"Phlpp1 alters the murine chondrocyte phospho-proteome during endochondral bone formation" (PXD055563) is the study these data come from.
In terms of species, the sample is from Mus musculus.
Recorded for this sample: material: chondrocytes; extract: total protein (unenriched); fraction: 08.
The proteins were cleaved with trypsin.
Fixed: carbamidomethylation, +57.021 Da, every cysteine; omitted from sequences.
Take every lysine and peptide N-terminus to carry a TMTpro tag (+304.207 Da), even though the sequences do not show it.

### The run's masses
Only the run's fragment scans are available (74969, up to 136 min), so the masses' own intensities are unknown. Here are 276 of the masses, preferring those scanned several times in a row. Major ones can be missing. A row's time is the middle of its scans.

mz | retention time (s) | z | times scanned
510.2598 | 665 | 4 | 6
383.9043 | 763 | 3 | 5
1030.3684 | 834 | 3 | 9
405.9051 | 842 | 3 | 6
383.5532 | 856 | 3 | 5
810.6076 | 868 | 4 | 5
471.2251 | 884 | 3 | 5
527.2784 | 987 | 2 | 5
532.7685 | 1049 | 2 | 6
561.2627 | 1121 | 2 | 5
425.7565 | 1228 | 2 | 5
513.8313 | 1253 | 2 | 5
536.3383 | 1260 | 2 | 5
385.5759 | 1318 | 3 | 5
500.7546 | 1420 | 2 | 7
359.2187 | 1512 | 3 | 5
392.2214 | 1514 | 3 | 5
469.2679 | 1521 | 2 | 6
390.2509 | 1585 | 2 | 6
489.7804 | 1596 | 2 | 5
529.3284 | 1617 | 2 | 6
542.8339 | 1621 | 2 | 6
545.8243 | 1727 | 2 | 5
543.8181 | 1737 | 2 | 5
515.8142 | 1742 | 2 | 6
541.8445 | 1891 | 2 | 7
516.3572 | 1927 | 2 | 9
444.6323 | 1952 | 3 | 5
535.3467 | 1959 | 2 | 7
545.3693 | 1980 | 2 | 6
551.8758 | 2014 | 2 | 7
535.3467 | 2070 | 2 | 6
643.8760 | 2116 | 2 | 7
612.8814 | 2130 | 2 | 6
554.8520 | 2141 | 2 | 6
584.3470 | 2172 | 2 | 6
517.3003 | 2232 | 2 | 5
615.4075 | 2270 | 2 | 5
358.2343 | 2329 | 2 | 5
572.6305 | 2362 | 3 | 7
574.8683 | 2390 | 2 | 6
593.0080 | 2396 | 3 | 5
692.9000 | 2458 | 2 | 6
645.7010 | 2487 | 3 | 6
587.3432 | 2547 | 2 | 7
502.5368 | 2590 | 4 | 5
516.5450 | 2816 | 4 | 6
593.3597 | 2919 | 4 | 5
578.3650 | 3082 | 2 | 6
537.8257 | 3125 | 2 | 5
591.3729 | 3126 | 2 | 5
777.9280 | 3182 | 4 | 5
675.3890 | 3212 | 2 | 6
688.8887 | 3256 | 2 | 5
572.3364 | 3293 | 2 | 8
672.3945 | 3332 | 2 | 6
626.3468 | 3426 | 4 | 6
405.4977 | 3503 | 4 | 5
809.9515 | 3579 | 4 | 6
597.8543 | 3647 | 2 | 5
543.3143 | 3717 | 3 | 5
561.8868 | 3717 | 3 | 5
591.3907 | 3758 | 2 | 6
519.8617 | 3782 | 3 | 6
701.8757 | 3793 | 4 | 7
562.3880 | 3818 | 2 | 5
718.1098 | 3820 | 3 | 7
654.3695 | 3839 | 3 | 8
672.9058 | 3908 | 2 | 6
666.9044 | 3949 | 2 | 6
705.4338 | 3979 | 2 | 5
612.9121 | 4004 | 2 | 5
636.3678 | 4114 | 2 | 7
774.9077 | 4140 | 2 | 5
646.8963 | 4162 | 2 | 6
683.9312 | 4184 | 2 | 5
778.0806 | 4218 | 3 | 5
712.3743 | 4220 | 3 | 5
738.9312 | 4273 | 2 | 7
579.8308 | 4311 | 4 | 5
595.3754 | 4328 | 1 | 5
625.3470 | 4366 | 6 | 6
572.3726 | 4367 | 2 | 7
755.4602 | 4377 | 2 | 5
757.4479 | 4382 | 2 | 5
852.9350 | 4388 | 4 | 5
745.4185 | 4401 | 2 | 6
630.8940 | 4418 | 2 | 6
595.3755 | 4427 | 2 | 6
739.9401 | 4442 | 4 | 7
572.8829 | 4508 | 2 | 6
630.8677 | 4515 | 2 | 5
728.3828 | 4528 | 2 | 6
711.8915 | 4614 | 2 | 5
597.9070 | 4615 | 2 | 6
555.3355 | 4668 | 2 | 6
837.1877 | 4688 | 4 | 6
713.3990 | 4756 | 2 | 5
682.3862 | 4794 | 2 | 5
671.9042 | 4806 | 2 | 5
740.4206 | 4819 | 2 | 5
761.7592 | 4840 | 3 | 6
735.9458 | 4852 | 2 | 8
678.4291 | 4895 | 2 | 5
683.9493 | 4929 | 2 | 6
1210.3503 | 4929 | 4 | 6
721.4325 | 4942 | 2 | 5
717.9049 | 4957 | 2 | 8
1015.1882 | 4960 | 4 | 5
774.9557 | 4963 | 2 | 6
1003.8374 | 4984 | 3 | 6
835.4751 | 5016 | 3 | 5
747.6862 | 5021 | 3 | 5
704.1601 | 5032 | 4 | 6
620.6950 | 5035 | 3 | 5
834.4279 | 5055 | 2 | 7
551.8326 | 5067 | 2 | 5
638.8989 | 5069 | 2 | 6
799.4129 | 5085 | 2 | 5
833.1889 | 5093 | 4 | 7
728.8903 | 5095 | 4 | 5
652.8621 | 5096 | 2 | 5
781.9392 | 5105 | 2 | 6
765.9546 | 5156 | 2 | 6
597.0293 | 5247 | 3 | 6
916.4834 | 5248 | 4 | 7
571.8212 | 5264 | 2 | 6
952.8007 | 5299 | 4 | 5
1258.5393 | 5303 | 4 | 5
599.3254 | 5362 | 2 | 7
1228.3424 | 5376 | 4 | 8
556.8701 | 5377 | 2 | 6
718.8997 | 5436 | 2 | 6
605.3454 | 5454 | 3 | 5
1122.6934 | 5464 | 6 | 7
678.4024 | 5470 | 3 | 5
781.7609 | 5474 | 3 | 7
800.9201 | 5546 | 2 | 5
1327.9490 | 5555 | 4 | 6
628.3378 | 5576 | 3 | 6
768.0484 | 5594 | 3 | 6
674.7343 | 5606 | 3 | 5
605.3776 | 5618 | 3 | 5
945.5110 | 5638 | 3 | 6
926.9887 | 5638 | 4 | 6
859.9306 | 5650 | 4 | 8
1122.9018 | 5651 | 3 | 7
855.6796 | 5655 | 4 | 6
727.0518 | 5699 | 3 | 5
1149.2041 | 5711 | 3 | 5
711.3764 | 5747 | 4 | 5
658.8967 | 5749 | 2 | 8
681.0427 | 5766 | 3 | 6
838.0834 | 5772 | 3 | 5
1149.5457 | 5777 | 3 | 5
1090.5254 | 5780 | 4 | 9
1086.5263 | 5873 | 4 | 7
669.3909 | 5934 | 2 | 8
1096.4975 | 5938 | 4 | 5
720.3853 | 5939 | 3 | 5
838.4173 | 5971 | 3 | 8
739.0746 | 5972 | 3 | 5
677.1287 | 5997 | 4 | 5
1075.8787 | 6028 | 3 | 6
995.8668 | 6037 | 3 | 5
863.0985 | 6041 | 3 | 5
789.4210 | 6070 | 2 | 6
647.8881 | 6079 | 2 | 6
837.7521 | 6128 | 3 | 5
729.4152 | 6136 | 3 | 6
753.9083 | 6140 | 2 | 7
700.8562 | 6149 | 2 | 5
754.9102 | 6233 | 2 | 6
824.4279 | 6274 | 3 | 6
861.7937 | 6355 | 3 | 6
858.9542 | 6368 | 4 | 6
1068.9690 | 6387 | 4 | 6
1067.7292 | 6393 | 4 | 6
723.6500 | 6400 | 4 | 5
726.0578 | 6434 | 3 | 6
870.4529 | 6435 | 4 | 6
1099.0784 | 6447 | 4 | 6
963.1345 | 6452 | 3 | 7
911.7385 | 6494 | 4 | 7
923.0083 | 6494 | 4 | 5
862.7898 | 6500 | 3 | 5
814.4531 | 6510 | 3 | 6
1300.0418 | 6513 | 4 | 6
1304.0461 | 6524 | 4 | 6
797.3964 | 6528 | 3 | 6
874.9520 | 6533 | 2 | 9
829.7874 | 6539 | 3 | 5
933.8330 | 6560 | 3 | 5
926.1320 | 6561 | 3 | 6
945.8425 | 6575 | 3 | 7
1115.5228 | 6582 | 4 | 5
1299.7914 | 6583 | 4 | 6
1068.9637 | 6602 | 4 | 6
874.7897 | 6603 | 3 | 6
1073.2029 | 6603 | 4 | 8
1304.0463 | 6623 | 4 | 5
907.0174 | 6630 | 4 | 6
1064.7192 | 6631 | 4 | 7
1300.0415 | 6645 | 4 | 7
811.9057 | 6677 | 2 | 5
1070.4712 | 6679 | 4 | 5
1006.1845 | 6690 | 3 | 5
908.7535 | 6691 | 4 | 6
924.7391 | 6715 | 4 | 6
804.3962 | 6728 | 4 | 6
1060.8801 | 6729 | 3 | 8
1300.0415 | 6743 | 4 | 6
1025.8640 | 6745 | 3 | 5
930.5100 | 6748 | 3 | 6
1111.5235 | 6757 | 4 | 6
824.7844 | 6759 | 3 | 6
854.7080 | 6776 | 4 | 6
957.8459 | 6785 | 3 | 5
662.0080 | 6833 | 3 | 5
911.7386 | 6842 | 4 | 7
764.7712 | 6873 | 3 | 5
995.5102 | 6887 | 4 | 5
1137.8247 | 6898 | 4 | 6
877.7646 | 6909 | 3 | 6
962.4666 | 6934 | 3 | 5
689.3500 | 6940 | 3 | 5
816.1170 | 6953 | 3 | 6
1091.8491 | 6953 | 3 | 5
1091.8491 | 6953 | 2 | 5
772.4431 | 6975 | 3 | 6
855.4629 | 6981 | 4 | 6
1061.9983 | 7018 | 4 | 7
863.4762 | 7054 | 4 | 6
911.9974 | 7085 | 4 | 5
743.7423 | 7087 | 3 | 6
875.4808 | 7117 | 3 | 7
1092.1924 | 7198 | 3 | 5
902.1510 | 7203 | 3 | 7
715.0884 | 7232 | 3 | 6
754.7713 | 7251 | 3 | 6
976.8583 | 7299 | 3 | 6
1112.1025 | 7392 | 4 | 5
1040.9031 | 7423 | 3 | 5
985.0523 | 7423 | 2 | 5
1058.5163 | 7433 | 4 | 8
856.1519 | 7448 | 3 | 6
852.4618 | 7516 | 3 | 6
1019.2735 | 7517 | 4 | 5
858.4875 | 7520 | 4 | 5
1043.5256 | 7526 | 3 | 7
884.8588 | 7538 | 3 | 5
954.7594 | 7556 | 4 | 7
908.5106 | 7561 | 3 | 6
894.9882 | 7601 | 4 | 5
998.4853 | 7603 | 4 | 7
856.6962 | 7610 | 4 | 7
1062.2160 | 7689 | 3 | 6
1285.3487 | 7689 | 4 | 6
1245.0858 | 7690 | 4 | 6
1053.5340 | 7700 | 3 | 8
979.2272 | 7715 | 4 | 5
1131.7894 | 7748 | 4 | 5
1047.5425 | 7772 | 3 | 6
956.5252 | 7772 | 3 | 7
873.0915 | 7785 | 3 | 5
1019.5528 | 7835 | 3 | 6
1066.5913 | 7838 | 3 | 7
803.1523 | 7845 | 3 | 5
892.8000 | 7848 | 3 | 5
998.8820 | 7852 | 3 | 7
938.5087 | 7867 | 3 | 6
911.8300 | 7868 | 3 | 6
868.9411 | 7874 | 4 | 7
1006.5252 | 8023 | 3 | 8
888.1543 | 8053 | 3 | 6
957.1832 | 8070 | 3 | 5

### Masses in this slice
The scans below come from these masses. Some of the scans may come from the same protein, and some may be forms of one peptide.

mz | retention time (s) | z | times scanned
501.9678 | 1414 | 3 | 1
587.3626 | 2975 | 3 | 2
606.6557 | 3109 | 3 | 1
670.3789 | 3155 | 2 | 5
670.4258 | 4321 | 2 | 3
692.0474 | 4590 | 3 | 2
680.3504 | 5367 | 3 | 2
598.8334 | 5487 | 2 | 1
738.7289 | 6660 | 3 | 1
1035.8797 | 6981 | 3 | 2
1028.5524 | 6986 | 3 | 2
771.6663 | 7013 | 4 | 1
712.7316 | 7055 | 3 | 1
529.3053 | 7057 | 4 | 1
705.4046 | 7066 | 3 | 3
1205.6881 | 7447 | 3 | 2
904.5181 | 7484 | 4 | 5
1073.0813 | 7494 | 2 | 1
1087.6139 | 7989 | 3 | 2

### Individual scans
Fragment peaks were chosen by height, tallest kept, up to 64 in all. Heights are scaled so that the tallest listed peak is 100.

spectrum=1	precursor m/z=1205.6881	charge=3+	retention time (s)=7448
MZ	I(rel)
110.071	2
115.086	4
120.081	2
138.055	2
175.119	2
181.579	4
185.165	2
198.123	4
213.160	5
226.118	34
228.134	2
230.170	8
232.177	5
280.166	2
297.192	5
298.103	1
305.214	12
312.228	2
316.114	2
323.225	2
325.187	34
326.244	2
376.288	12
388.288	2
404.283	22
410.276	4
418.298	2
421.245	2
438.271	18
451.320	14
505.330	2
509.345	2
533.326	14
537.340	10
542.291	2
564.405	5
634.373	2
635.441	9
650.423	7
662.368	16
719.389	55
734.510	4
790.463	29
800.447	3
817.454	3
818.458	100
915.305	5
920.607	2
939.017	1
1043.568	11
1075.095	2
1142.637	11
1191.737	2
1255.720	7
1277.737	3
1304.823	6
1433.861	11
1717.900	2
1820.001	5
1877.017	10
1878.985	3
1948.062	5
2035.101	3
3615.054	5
Peptide: VEEGVPQVLVLISAGPSSDEIRDSVVALK [99%]
Labelled peaks: 451.320 [y1], 564.405 [y2], 635.441 [y3], 734.510 [y4], 920.607 [y6], 1191.737 [y8], 1304.823 [y9], 1433.861 [y10], 1820.001 [y14], 1877.017 [y15], 939.017 [y15^2], 1948.062 [y16], 2035.101 [y17], 404.283 [b1], 533.326 [b2], 662.368 [b3], 719.389 [b4], 818.458 [b5], 1043.568 [b7], 1142.637 [b8], 1255.720 [b9], 1277.737 [y22-H2O^2], 800.447 [b5-H2O], 376.288 [a1], 505.330 [a2], 634.373 [a3], 790.463 [a5], 3615.054 [precursor], 185.165 [internal VL-CO], 198.123 [internal PQ-CO], 213.160 [internal VL], 226.118 [internal PQ], 228.134 [internal QV], 298.103 [internal EEG-H2O], 312.228 [internal VLV], 316.114 [internal EEG], 325.187 [internal VPQ], 326.244 [internal LVL], 438.271 [internal PQVL], 537.340 [internal PQVLV], 650.423 [internal PQVLVL], 305.214 [tag ion]

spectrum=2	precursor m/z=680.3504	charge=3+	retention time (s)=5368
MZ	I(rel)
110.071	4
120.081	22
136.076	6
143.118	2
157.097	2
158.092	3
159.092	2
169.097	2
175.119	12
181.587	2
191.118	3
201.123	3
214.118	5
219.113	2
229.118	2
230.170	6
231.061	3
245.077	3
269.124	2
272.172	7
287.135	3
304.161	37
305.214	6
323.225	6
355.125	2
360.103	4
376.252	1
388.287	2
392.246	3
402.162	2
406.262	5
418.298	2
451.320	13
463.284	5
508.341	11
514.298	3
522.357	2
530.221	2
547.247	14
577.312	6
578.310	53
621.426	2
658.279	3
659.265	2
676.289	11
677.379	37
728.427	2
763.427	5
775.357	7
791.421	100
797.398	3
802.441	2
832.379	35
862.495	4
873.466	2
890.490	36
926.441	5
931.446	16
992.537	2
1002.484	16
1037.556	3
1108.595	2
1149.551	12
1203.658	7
Peptide: SADVNVFAVGVEGADER [99%]
Labelled peaks: 175.119 [y1], 304.161 [y2], 547.247 [y5], 676.289 [y6], 775.357 [y7], 832.379 [y8], 931.446 [y9], 1002.484 [y10], 1149.551 [y11], 392.246 [b1], 463.284 [b2], 578.310 [b3], 677.379 [b4], 791.421 [b5], 890.490 [b6], 1037.556 [b7], 1108.595 [b8], 158.092 [y1-NH3], 287.135 [y2-NH3], 402.162 [y3-NH3], 530.221 [y5-NH3], 658.279 [y6-H2O], 659.265 [y6-NH3], 873.466 [b6-NH3], 763.427 [a5], 862.495 [a6], 157.097 [internal VG], 191.118 [internal FA-CO], 201.123 [internal VE-CO], 214.118 [internal VN], 219.113 [internal FA], 229.118 [internal VE], 245.077 [internal DE], 120.081 [Imm-F], 305.214 [tag ion]

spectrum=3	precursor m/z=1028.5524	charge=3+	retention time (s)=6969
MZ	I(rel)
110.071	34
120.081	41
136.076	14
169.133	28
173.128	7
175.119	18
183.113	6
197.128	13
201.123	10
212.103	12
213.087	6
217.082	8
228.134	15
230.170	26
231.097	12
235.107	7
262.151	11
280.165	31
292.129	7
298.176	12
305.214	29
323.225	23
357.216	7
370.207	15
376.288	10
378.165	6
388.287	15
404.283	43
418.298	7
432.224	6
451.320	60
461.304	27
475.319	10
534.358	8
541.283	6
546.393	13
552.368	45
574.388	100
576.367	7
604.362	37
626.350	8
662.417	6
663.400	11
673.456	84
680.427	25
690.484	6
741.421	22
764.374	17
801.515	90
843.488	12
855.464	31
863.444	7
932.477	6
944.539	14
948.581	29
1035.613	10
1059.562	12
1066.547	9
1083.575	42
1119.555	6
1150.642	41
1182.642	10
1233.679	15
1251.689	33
Peptide: VGLVQFSDTPVTEFSLDTYQTK [99%]
Labelled peaks: 451.320 [y1], 552.368 [y2], 680.427 [y3], 843.488 [y4], 944.539 [y5], 1059.562 [y6], 404.283 [b1], 461.304 [b2], 574.388 [b3], 673.456 [b4], 801.515 [b5], 948.581 [b6], 1035.613 [b7], 1150.642 [b8], 1251.689 [b9], 534.358 [y2-H2O], 662.417 [y3-H2O], 663.400 [y3-NH3], 1233.679 [b9-H2O], 376.288 [a1], 546.393 [a3], 169.133 [internal PV-CO], 173.128 [internal VT-CO], 183.113 [internal VT-H2O], 197.128 [internal PV], 201.123 [internal VT], 213.087 [internal TE-H2O], 217.082 [internal DT], 228.134 [internal VQ], 231.097 [internal TE], 235.107 [internal FS], 280.165 [internal TPV-H2O], 292.129 [internal YQ], 298.176 [internal TPV], 378.165 [internal TEF], 120.081 [Imm-F], 136.076 [Imm-Y], 305.214 [tag ion]

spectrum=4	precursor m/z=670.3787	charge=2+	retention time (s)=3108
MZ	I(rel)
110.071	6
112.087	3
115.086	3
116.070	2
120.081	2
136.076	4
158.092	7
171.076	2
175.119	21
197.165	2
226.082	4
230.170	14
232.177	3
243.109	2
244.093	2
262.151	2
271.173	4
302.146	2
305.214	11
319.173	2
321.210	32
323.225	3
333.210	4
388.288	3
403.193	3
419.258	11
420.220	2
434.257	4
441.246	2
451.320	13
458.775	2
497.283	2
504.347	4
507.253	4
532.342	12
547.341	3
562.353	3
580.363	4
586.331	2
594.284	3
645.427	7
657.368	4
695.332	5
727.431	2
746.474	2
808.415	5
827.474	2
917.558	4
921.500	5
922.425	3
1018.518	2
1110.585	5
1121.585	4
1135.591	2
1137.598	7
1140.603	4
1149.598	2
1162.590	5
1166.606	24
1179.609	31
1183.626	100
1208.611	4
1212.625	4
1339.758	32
Peptide: NILTSSTGSR [99%]
Labelled peaks: 175.119 [y1], 262.151 [y2], 319.173 [y3], 420.220 [y4], 507.253 [y5], 594.284 [y6], 695.332 [y7], 808.415 [y8], 921.500 [y9], 419.258 [b1], 532.342 [b2], 645.427 [b3], 746.474 [b4], 158.092 [y1-NH3], 302.146 [y3-NH3], 403.193 [y4-NH3], 504.347 [a2], 1339.758 [precursor], 112.087 [Imm-R-NH3], 305.214 [tag ion]

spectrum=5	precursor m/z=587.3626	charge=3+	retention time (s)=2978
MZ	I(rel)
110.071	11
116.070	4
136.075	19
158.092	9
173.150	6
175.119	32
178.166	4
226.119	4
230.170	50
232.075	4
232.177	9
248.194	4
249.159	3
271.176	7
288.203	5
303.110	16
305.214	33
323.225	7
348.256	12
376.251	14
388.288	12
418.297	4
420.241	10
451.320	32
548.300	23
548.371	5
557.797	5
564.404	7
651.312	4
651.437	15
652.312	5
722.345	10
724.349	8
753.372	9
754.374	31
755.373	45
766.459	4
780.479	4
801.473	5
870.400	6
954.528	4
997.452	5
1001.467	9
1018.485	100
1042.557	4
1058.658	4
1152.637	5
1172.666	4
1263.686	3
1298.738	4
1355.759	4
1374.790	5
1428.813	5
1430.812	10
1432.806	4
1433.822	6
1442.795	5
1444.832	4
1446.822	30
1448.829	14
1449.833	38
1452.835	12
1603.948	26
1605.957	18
Peptide: AGDKESLK [90%]
Labelled peaks: 451.320 [y1], 564.404 [y2], 651.437 [y3], 780.479 [y4], 376.251 [b1], 548.300 [b3], 348.256 [a1], 305.214 [tag ion]

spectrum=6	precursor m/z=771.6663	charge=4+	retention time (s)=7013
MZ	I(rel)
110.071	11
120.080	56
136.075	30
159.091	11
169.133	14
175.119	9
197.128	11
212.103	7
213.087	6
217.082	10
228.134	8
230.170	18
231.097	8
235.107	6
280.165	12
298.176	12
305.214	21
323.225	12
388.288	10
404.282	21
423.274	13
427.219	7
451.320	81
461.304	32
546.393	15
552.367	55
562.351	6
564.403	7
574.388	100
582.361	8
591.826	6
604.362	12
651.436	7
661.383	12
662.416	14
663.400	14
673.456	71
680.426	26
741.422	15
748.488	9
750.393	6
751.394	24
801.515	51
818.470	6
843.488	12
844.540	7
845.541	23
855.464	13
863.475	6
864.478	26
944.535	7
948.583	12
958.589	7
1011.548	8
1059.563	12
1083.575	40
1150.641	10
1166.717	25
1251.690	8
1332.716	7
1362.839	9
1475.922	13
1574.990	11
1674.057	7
Same neutral mass as scan 3, at another charge. Recurring here: scan 3's b8, b9, y1, y2, y3, y4, y5 and y6.
Peptide: VGLVQFSDTPVTEFSLDTYQTK [99%]
Labelled peaks: 451.320 [y1], 552.367 [y2], 680.426 [y3], 843.488 [y4], 944.535 [y5], 1059.563 [y6], 404.282 [b1], 461.304 [b2], 574.388 [b3], 673.456 [b4], 801.515 [b5], 948.583 [b6], 1150.641 [b8], 1251.690 [b9], 662.416 [y3-H2O], 663.400 [y3-NH3], 546.393 [a3], 169.133 [internal PV-CO], 197.128 [internal PV], 213.087 [internal TE-H2O], 217.082 [internal DT], 228.134 [internal VQ], 231.097 [internal TE], 235.107 [internal FS], 280.165 [internal TPV-H2O], 298.176 [internal TPV], 427.219 [internal PVTE], 120.080 [Imm-F], 136.075 [Imm-Y], 305.214 [tag ion]
Looks chimeric with: FSPDIFSSVSVPPSLK, charge 3, m/z 772.44; its peaks: 564.403 [y2], 651.436 [y3], 748.488 [y4], 751.394 [b4], 845.541 [y5], 864.478 [b5], 1011.548 [b6]

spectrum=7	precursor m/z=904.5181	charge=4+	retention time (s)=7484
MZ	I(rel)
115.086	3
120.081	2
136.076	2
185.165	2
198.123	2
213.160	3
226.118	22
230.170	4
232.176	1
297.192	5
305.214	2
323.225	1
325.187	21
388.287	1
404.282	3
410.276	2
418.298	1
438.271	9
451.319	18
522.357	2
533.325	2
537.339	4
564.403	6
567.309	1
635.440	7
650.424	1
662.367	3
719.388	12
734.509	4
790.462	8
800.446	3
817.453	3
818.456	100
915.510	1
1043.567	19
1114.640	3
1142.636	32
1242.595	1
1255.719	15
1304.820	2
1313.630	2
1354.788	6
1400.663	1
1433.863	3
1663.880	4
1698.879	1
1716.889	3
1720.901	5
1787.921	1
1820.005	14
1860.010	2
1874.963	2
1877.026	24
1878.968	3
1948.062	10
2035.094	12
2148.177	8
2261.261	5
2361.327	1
The same neutral mass as scan 1, at another charge. Shared peaks include that scan's y3, y4, y9, y10, y14, y15, y16 and y17.
Peptide: VEEGVPQVLVLISAGPSSDEIRDSVVALK [99%]
Labelled peaks: 451.319 [y1], 564.403 [y2], 635.440 [y3], 734.509 [y4], 1304.820 [y9], 1433.863 [y10], 1820.005 [y14], 1877.026 [y15], 1948.062 [y16], 2035.094 [y17], 2148.177 [y18], 2261.261 [y19], 404.282 [b1], 533.325 [b2], 662.367 [b3], 719.388 [b4], 818.456 [b5], 915.510 [b6], 1043.567 [b7], 1142.636 [b8], 1255.719 [b9], 1354.788 [b10], 1860.010 [y15-NH3], 800.446 [b5-H2O], 790.462 [a5], 1114.640 [a8], 185.165 [internal VL-CO], 198.123 [internal PQ-CO], 213.160 [internal VL], 226.118 [internal PQ], 325.187 [internal VPQ], 438.271 [internal PQVL], 537.339 [internal PQVLV], 650.424 [internal PQVLVL], 305.214 [tag ion]

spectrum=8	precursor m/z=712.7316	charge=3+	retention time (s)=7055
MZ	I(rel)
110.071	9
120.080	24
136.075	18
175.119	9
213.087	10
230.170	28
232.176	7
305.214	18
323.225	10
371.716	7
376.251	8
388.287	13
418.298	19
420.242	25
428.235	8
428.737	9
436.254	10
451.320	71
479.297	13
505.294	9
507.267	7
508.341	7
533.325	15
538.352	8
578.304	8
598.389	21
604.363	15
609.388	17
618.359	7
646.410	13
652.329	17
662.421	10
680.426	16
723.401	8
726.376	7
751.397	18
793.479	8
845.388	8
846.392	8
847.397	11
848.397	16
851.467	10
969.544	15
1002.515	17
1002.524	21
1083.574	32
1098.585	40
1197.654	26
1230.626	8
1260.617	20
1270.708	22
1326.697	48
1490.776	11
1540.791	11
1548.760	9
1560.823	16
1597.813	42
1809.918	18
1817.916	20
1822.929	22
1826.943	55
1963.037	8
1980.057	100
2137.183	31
Peptide: DIIFLLDGSDNVGK plus a sodium ion in place of a proton (+21.982 Da), site not determined [90%]
Labelled peaks: 451.320 [y1], 508.341 [y2], 1002.515 [y7], 1230.626 [y9], 1490.776 [y11], 420.242 [b1], 533.325 [b2], 646.410 [b3], 793.479 [b4], 120.080 [Imm-F], 305.214 [tag ion]

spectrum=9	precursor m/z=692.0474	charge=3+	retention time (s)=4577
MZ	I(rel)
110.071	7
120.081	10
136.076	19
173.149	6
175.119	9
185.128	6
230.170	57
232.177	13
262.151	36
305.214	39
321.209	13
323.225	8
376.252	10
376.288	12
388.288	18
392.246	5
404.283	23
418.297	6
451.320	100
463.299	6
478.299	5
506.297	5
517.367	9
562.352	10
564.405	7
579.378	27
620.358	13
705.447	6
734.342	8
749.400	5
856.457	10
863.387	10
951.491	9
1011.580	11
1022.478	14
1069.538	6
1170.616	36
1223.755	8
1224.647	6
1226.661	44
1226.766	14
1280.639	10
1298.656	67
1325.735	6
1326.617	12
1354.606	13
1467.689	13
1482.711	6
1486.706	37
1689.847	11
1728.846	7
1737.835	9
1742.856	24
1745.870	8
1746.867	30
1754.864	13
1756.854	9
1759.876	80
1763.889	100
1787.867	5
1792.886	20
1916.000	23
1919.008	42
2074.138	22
Peptide: SLDEVSQPAQELK + a sodium ion in place of a proton (+21.982 Da) (site open) [90%]
Labelled peaks: 451.320 [y1], 564.405 [y2], 1011.580 [y6], 506.297 [y6^2], 1226.661 [y8], 1325.735 [y9], 392.246 [b1], 620.358 [b3], 749.400 [b4], 2074.138 [precursor], 305.214 [tag ion]

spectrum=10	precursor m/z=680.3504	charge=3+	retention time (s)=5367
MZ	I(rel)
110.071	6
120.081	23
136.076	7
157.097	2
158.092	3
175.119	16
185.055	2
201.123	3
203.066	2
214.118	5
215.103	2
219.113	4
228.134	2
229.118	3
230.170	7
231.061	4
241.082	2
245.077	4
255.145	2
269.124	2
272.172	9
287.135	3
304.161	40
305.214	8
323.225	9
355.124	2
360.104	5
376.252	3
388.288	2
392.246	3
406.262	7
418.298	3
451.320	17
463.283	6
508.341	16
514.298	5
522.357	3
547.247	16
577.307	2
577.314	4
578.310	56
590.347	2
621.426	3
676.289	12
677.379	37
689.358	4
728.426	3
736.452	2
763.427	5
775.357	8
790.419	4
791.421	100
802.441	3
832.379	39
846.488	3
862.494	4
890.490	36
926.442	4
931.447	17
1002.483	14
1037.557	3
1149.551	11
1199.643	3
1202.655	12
The same precursor as scan 2 and at about the same time. Recurring here: that scan's y2, y5, y6, y7, y8, y9, y10 and y11.
Peptide: SADVNVFAVGVEGADER [99%]
Labelled peaks: 175.119 [y1], 304.161 [y2], 547.247 [y5], 676.289 [y6], 775.357 [y7], 832.379 [y8], 931.447 [y9], 1002.483 [y10], 1149.551 [y11], 392.246 [b1], 463.283 [b2], 578.310 [b3], 677.379 [b4], 791.421 [b5], 890.490 [b6], 1037.557 [b7], 158.092 [y1-NH3], 287.135 [y2-NH3], 763.427 [a5], 862.494 [a6], 157.097 [internal VG], 201.123 [internal VE-CO], 214.118 [internal VN], 215.103 [internal DV], 219.113 [internal FA], 228.134 [internal AVG], 229.118 [internal VE], 245.077 [internal DE], 120.081 [Imm-F], 305.214 [tag ion]

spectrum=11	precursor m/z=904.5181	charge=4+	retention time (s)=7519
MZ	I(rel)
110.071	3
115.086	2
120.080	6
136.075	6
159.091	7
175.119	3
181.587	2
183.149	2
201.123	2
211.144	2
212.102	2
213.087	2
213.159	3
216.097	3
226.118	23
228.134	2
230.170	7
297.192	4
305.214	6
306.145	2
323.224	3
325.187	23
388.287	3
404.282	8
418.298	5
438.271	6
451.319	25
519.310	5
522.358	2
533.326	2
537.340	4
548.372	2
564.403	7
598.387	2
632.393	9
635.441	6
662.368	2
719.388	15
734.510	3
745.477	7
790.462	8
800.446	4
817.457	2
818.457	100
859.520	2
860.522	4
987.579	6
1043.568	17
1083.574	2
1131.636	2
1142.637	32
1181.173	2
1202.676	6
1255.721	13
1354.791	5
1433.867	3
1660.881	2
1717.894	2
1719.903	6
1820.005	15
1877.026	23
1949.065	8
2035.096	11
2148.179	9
The same precursor as scan 7. Shared peaks include that scan's y2, y3, y4, y10, y14, y15, y17 and y18.
Peptide: VEEGVPQVLVLISAGPSSDEIRDSVVALK [99%]
Labelled peaks: 451.319 [y1], 564.403 [y2], 635.441 [y3], 734.510 [y4], 1433.867 [y10], 1820.005 [y14], 1877.026 [y15], 2035.096 [y17], 2148.179 [y18], 404.282 [b1], 533.326 [b2], 662.368 [b3], 719.388 [b4], 818.457 [b5], 1043.568 [b7], 1142.637 [b8], 1255.721 [b9], 1354.791 [b10], 800.446 [b5-H2O], 790.462 [a5], 201.123 [internal IS], 213.159 [internal VL], 216.097 [internal SAG], 226.118 [internal PQ], 228.134 [internal QV], 325.187 [internal VPQ], 438.271 [internal PQVL], 537.340 [internal PQVLV], 305.214 [tag ion]

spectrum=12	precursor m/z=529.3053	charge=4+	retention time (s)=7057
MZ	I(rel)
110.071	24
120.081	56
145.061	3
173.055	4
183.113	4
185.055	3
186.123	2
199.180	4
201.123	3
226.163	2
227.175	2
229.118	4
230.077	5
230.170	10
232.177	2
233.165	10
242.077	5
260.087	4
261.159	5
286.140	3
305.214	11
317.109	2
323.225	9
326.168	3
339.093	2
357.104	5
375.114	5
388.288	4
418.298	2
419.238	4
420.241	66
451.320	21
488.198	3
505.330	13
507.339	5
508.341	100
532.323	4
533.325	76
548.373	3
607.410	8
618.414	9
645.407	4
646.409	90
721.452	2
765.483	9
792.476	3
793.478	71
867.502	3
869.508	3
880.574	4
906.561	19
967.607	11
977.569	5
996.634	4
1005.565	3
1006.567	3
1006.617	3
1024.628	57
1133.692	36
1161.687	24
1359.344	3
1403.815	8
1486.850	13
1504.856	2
Against scan 8, the neutral mass is about 21.98 Da lighter. Shared peaks include that scan's b1, b2, b3, b4, y1 and y2.
Peptide: DIIFLLDGSDNVGK [99%]
Labelled peaks: 451.320 [y1], 226.163 [y1^2], 508.341 [y2], 607.410 [y3], 721.452 [y4], 420.241 [b1], 533.325 [b2], 646.409 [b3], 793.478 [b4], 906.561 [b5], 505.330 [a2], 618.414 [a3], 765.483 [a4], 145.061 [internal GS], 173.055 [internal DG], 199.180 [internal II-CO], 201.123 [internal LD-CO], 227.175 [internal II], 229.118 [internal LD], 230.077 [internal DN], 233.165 [internal IF-CO], 242.077 [internal DGS-H2O], 260.087 [internal DGS], 261.159 [internal IF], 286.140 [internal LDG], 317.109 [internal SDN], 375.114 [internal DGSD], 120.081 [Imm-F], 305.214 [tag ion]

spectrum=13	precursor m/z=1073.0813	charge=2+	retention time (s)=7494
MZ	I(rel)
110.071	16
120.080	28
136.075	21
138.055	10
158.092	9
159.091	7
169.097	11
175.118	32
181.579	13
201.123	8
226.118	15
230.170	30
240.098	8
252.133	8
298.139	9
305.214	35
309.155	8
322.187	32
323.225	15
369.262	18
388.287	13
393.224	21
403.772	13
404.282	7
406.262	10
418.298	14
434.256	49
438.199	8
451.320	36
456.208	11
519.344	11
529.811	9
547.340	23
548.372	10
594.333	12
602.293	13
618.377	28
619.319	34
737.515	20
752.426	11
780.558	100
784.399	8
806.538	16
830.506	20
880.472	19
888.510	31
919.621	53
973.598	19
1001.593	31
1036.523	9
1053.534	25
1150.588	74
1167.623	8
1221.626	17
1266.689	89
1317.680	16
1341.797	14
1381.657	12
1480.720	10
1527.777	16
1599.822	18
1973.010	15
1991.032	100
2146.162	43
Peptide: EIAFDSSLVFIPAEFR [99%]
Labelled peaks: 175.118 [y1], 322.187 [y2], 619.319 [y5], 1527.777 [y13], 434.256 [b1], 547.340 [b2], 618.377 [b3], 880.472 [b5], 1167.623 [b8], 1266.689 [b9], 158.092 [y1-NH3], 602.293 [y5-NH3], 1036.523 [b7-H2O], 406.262 [a1], 519.344 [a2], 298.139 [internal PAE], 120.080 [Imm-F], 305.214 [tag ion]

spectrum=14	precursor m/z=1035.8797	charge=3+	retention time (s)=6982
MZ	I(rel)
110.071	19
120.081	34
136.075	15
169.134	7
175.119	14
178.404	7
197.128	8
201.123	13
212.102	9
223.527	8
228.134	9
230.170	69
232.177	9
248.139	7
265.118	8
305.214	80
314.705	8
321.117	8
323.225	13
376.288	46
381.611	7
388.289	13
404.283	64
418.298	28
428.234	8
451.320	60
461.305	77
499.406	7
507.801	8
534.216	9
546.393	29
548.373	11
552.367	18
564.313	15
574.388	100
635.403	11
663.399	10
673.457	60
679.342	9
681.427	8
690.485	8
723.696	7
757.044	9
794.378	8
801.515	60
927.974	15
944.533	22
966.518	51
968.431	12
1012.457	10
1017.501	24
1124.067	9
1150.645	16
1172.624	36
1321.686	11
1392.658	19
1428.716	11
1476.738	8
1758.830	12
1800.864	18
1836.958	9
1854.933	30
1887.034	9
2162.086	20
Against scan 6, this peptide measures about 21.98 Da heavier. The peaks in common include that scan's b2, b3, b4, b5, b8, y1, y2 and y5.
Peptide: VGLVQFSDTPVTEFSLDTYQTK + a sodium ion in place of a proton (+21.982 Da) (site open) [90%]
Labelled peaks: 451.320 [y1], 552.367 [y2], 944.533 [y5], 1854.933 [y13], 927.974 [y13^2], 404.283 [b1], 461.305 [b2], 574.388 [b3], 673.457 [b4], 801.515 [b5], 1150.645 [b8], 2162.086 [b17], 663.399 [y3-NH3], 376.288 [a1], 546.393 [a3], 169.134 [internal PV-CO], 197.128 [internal PV], 201.123 [internal VT], 228.134 [internal VQ], 265.118 [internal TY], 120.081 [Imm-F], 136.075 [Imm-Y], 305.214 [tag ion]

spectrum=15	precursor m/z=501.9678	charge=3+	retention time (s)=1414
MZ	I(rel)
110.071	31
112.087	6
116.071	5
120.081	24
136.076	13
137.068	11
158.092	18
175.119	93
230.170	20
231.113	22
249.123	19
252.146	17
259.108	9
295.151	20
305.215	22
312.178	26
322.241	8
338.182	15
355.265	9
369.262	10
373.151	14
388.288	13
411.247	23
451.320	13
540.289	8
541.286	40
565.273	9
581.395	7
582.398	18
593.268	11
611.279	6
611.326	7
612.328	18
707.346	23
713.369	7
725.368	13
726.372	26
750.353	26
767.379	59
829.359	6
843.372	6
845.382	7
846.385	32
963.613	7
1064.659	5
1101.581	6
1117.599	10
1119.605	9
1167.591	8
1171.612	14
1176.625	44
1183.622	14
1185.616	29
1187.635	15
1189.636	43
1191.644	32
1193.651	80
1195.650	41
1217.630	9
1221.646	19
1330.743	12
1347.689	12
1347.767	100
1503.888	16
Peptide: KPETQHR [99%]
Labelled peaks: 175.119 [y1], 312.178 [y2], 541.286 [y4], 767.379 [y6], 369.262 [b1^2], 963.613 [b3], 1064.659 [b4], 158.092 [y1-NH3], 295.151 [y2-NH3], 750.353 [y6-NH3], 1503.888 [precursor], 593.268 [internal PETQH], 110.071 [Imm-H], 112.087 [Imm-R-NH3], 305.215 [tag ion]

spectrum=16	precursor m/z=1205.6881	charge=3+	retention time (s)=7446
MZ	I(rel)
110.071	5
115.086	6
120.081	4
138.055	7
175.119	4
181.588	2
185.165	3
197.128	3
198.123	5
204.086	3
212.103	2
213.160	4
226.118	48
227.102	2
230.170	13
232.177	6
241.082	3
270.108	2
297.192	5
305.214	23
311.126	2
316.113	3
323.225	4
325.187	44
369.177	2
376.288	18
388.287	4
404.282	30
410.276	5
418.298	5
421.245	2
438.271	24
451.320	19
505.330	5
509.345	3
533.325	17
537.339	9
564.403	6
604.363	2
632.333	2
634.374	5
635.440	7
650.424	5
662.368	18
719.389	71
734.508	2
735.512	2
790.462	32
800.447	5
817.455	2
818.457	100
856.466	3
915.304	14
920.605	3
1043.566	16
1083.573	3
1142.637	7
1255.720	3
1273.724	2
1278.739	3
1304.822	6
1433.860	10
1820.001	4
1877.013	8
Same precursor as scan 1 and at about the same time. The peaks in common include scan 1's y2, y3, y4, y6, y9, y10, y14 and y15.
Peptide: VEEGVPQVLVLISAGPSSDEIRDSVVALK [99%]
Labelled peaks: 451.320 [y1], 564.403 [y2], 635.440 [y3], 734.508 [y4], 920.605 [y6], 1304.822 [y9], 1433.860 [y10], 1820.001 [y14], 1877.013 [y15], 404.282 [b1], 533.325 [b2], 662.368 [b3], 719.389 [b4], 818.457 [b5], 1043.566 [b7], 1142.637 [b8], 1255.720 [b9], 800.447 [b5-H2O], 376.288 [a1], 505.330 [a2], 634.374 [a3], 790.462 [a5], 185.165 [internal VL-CO], 197.128 [internal VP], 198.123 [internal PQ-CO], 213.160 [internal VL], 226.118 [internal PQ], 316.113 [internal EEG], 325.187 [internal VPQ], 438.271 [internal PQVL], 537.339 [internal PQVLV], 650.424 [internal PQVLVL], 305.214 [tag ion]

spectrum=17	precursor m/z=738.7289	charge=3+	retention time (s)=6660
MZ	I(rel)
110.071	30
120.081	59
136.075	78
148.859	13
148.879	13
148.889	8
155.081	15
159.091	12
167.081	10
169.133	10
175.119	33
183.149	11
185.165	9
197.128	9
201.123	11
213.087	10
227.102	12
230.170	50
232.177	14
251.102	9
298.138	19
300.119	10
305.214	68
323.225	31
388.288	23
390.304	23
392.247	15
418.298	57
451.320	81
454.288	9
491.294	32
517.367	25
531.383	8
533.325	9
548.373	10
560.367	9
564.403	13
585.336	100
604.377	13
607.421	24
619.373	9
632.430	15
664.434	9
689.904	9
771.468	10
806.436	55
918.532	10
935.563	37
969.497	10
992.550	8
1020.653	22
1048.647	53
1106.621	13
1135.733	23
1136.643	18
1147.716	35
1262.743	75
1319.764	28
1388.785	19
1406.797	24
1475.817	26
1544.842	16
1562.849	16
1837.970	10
Peptide: RDIVFLVDGSSSLGPSNF [85%]
Labelled peaks: 935.563 [b5], 1048.647 [b6], 1147.716 [b7], 1262.743 [b8], 1319.764 [b9], 1406.797 [b10], 771.468 [b4-NH3], 918.532 [b5-NH3], 1388.785 [b10-H2O], 1475.817 [b11-H2O], 1562.849 [b12-H2O], 1020.653 [a6], 120.081 [Imm-F], 305.214 [tag ion]

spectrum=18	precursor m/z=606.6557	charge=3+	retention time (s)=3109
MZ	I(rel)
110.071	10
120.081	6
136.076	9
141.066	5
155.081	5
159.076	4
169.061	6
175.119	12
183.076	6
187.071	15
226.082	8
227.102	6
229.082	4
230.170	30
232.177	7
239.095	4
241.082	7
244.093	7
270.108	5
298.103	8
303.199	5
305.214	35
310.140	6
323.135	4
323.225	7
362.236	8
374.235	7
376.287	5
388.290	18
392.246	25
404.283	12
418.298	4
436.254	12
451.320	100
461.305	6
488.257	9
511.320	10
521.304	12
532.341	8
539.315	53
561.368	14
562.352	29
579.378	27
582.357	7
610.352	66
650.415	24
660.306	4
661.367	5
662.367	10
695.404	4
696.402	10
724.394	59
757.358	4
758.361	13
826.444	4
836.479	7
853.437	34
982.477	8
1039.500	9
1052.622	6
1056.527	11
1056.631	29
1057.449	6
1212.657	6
Peptide: SFANEEGEAQK [99%]
Labelled peaks: 451.320 [y1], 579.378 [y2], 650.415 [y3], 836.479 [y5], 392.246 [b1], 539.315 [b2], 610.352 [b3], 724.394 [b4], 853.437 [b5], 982.477 [b6], 1039.500 [b7], 561.368 [y2-H2O], 562.352 [y2-NH3], 521.304 [b2-H2O], 511.320 [a2], 582.357 [a3], 696.402 [a4], 159.076 [internal EG-CO], 169.061 [internal EG-H2O], 187.071 [internal EG], 226.082 [internal NE-H2O], 244.093 [internal NE], 120.081 [Imm-F], 305.214 [tag ion]

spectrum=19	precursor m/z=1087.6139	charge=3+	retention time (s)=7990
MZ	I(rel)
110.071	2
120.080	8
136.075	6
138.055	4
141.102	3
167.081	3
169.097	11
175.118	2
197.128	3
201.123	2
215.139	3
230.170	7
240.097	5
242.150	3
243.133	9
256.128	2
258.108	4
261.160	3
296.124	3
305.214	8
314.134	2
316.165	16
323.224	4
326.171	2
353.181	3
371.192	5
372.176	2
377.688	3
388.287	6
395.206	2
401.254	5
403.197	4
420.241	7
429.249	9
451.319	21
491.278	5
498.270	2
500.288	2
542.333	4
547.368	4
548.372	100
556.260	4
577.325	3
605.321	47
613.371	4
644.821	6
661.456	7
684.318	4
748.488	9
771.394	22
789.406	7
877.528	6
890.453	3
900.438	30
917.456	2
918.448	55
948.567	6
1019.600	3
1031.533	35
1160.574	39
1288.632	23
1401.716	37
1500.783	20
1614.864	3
Peptide: N[+0.9840]ANPSELEQIVLSPAFILAAESLPK [99%]
Labelled peaks: 451.319 [y1], 548.372 [y2], 661.456 [y3], 748.488 [y4], 877.528 [y5], 948.567 [y6], 1019.600 [y7], 420.241 [b1], 491.278 [b2], 605.321 [b3], 789.406 [b5], 918.448 [b6], 1031.533 [b7], 1160.574 [b8], 1288.632 [b9], 1401.716 [b10], 1500.783 [b11], 771.394 [b5-H2O], 900.438 [b6-H2O], 577.325 [a3], 890.453 [a6], 141.102 [internal PA-CO], 169.097 [internal PA], 201.123 [internal LS], 215.139 [internal EL-CO], 240.097 [internal EQ-H2O], 242.150 [internal QI], 243.133 [internal EL], 256.128 [internal SPA], 258.108 [internal EQ], 261.160 [internal FI], 296.124 [internal PSE-H2O], 314.134 [internal PSE], 316.165 [internal PAF], 353.181 [internal LEQ-H2O], 371.192 [internal LEQ], 372.176 [internal ELE], 403.197 [internal SPAF], 429.249 [internal PAFI], 542.333 [internal PAFIL], 556.260 [internal PSELE], 613.371 [internal PAFILA], 684.318 [internal PSELEQ], 120.080 [Imm-F], 305.214 [tag ion]

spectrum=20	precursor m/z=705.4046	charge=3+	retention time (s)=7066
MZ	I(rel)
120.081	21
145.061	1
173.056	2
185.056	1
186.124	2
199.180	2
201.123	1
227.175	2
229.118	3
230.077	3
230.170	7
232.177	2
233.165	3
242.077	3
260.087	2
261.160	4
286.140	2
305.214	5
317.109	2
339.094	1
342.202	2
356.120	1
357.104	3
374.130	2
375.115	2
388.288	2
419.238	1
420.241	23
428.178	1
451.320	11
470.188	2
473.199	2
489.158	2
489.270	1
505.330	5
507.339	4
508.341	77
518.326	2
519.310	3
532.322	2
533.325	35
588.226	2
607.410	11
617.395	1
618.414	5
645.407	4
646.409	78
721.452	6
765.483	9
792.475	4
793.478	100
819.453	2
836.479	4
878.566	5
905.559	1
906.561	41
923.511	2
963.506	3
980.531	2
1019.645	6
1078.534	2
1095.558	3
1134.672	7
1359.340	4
Same neutral mass as scan 12, in a different charge state and at about the same time. Recurring here: scan 12's b2, b3, b4, b5, y1, y2, y3 and y4.
Peptide: DIIFLLDGSDNVGK [99%]
Labelled peaks: 451.320 [y1], 508.341 [y2], 607.410 [y3], 721.452 [y4], 836.479 [y5], 923.511 [y6], 980.531 [y7], 1095.558 [y8], 420.241 [b1], 533.325 [b2], 646.409 [b3], 793.478 [b4], 906.561 [b5], 1019.645 [b6], 1134.672 [b7], 819.453 [y5-NH3], 963.506 [y7-NH3], 1078.534 [y8-NH3], 505.330 [a2], 618.414 [a3], 765.483 [a4], 878.566 [a5], 145.061 [internal GS], 173.056 [internal DG], 199.180 [internal II-CO], 201.123 [internal LD-CO], 227.175 [internal II], 229.118 [internal LD], 230.077 [internal DN], 233.165 [internal IF-CO], 242.077 [internal DGS-H2O], 260.087 [internal DGS], 261.160 [internal IF], 286.140 [internal LDG], 317.109 [internal SDN], 342.202 [internal LLD], 374.130 [internal GSDN], 375.115 [internal DGSD], 489.270 [internal FLLD], 120.081 [Imm-F], 305.214 [tag ion]

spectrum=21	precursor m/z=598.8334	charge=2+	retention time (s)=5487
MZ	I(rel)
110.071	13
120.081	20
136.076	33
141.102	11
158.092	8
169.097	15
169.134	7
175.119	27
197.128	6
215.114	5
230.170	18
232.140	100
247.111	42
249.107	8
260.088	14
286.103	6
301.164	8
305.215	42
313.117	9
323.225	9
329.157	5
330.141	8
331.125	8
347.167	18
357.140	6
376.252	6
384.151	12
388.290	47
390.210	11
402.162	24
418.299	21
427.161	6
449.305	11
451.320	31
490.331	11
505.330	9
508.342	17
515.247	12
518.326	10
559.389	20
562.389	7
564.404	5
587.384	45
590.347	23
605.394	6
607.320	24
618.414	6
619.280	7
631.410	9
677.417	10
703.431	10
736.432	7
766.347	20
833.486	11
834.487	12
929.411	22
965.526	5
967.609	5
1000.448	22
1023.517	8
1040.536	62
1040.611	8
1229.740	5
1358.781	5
Peptide: IGDLFN[+0.9840]GR [99%]
Labelled peaks: 175.119 [y1], 232.140 [y2], 347.167 [y3], 607.320 [y5], 418.299 [b1], 590.347 [b3], 703.431 [b4], 965.526 [b6], 158.092 [y1-NH3], 215.114 [y2-NH3], 329.157 [y3-H2O], 330.141 [y3-NH3], 120.081 [Imm-F], 305.215 [tag ion]

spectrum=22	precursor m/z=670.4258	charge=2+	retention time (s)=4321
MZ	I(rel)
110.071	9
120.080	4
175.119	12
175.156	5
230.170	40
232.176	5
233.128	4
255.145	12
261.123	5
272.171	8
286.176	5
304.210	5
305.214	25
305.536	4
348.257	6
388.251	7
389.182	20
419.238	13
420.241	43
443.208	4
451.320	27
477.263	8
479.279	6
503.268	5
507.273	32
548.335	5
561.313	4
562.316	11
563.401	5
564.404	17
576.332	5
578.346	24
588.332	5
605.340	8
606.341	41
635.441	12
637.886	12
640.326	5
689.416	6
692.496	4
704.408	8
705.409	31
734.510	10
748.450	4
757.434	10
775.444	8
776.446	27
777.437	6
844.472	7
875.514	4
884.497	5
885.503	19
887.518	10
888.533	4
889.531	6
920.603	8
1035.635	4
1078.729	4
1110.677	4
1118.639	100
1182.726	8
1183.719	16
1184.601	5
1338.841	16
Relative to scan 1, the neutral mass is about 2275.21 Da lighter. The peaks in common include that scan's y1, y2, y3, y4 and y6.
Peptide: DSVVALK [98%]
Labelled peaks: 451.320 [y1], 564.404 [y2], 635.441 [y3], 734.510 [y4], 920.603 [y6], 420.241 [b1], 507.273 [b2], 606.341 [b3], 705.409 [b4], 776.446 [b5], 889.531 [b6], 588.332 [b3-H2O], 479.279 [a2], 578.346 [a3], 748.450 [a5], 286.176 [internal SVV], 305.214 [tag ion]

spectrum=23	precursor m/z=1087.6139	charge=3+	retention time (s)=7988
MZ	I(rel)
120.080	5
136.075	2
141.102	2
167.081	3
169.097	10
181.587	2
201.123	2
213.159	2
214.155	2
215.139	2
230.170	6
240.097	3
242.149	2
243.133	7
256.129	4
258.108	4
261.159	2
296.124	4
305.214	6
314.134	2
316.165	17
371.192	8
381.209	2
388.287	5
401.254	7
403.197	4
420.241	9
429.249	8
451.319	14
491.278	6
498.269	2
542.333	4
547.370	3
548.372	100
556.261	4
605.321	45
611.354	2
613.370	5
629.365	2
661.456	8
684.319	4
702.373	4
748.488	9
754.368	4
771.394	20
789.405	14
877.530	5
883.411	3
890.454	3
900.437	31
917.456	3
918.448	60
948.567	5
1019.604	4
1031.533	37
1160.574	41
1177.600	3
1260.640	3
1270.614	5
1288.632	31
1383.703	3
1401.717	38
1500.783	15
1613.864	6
The same precursor as scan 19 and at about the same time. The peaks in common include scan 19's b11, y1, y2, y3, y4, y5, y6 and y7.
Peptide: N[+0.9840]ANPSELEQIVLSPAFILAAESLPK [99%]
Labelled peaks: 451.319 [y1], 548.372 [y2], 661.456 [y3], 748.488 [y4], 877.530 [y5], 948.567 [y6], 1019.604 [y7], 420.241 [b1], 491.278 [b2], 605.321 [b3], 702.373 [b4], 789.405 [b5], 918.448 [b6], 1031.533 [b7], 1160.574 [b8], 1288.632 [b9], 1401.717 [b10], 1500.783 [b11], 1613.864 [b12], 771.394 [b5-H2O], 900.437 [b6-H2O], 1270.614 [b9-H2O], 1383.703 [b10-H2O], 890.454 [a6], 1260.640 [a9], 141.102 [internal PA-CO], 169.097 [internal PA], 201.123 [internal LS], 213.159 [internal IV], 214.155 [internal QI-CO], 215.139 [internal EL-CO], 240.097 [internal EQ-H2O], 242.149 [internal QI], 243.133 [internal EL], 256.129 [internal SPA], 258.108 [internal EQ], 261.159 [internal FI], 296.124 [internal PSE-H2O], 314.134 [internal PSE], 316.165 [internal PAF], 371.192 [internal LEQ], 403.197 [internal SPAF], 429.249 [internal PAFI], 542.333 [internal PAFIL], 556.261 [internal PSELE], 613.370 [internal PAFILA], 684.319 [internal PSELEQ], 120.080 [Imm-F], 305.214 [tag ion]

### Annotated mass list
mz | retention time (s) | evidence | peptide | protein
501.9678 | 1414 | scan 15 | KPETQHR | Srpk1
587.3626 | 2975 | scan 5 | AGDKESLK | Col6a3
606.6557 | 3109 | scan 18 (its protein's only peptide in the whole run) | SFANEEGEAQK | Tap1 (rests on one peptide)
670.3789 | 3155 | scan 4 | NILTSSTGSR | Col6a3
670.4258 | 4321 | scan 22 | DSVVALK | Col6a3
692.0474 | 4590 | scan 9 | SLDEVSQPAQELK plus a sodium ion in place of a proton (+21.982 Da), site not determined | Col6a3
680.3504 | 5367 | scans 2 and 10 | SADVNVFAVGVEGADER | Col6a3
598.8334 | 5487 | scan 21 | IGDLFN[+0.9840]GR | Srpk1 (or a close relative)
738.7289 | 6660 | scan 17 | RDIVFLVDGSSSLGPSNF | Col6a3
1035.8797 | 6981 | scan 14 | VGLVQFSDTPVTEFSLDTYQTK plus a sodium ion in place of a proton (+21.982 Da), site not determined | Col6a3
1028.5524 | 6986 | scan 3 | VGLVQFSDTPVTEFSLDTYQTK | Col6a3
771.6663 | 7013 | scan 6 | VGLVQFSDTPVTEFSLDTYQTK | Col6a3
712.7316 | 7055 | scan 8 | DIIFLLDGSDNVGK, carrying a sodium ion in place of a proton (+21.982 Da) at an undetermined site | Col6a3
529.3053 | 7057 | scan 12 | DIIFLLDGSDNVGK | Col6a3
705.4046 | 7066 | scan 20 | DIIFLLDGSDNVGK | Col6a3
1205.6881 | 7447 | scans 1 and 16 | VEEGVPQVLVLISAGPSSDEIRDSVVALK | Col6a3
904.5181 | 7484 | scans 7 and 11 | VEEGVPQVLVLISAGPSSDEIRDSVVALK | Col6a3
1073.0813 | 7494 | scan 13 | EIAFDSSLVFIPAEFR | Col6a3
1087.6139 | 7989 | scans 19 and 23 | N[+0.9840]ANPSELEQIVLSPAFILAAESLPK | Col6a3

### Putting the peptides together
- Scans 1, 2, 3, 4, 5, 6, 7, 8, 9, 10, 11, 12, 13, 14, 16, 17, 19, 20, 22 and 23: 11 peptides of Collagen alpha-3(VI) chain (Col6a3, E9PWQ3). These scans cover residues 166-182, 225-232, 341-369, 443-460, 560-572, 593-608, 638-651, 677-698, 976-1000 and 1115-1124 of its 3284 residues.
- Scans 15 and 21: 2 peptides of SRSF protein kinase 1 (Srpk1, O70551). These scans cover residues 25-31 and 72-79 of its 648 residues. 1 of the peptides could also come from a close relative.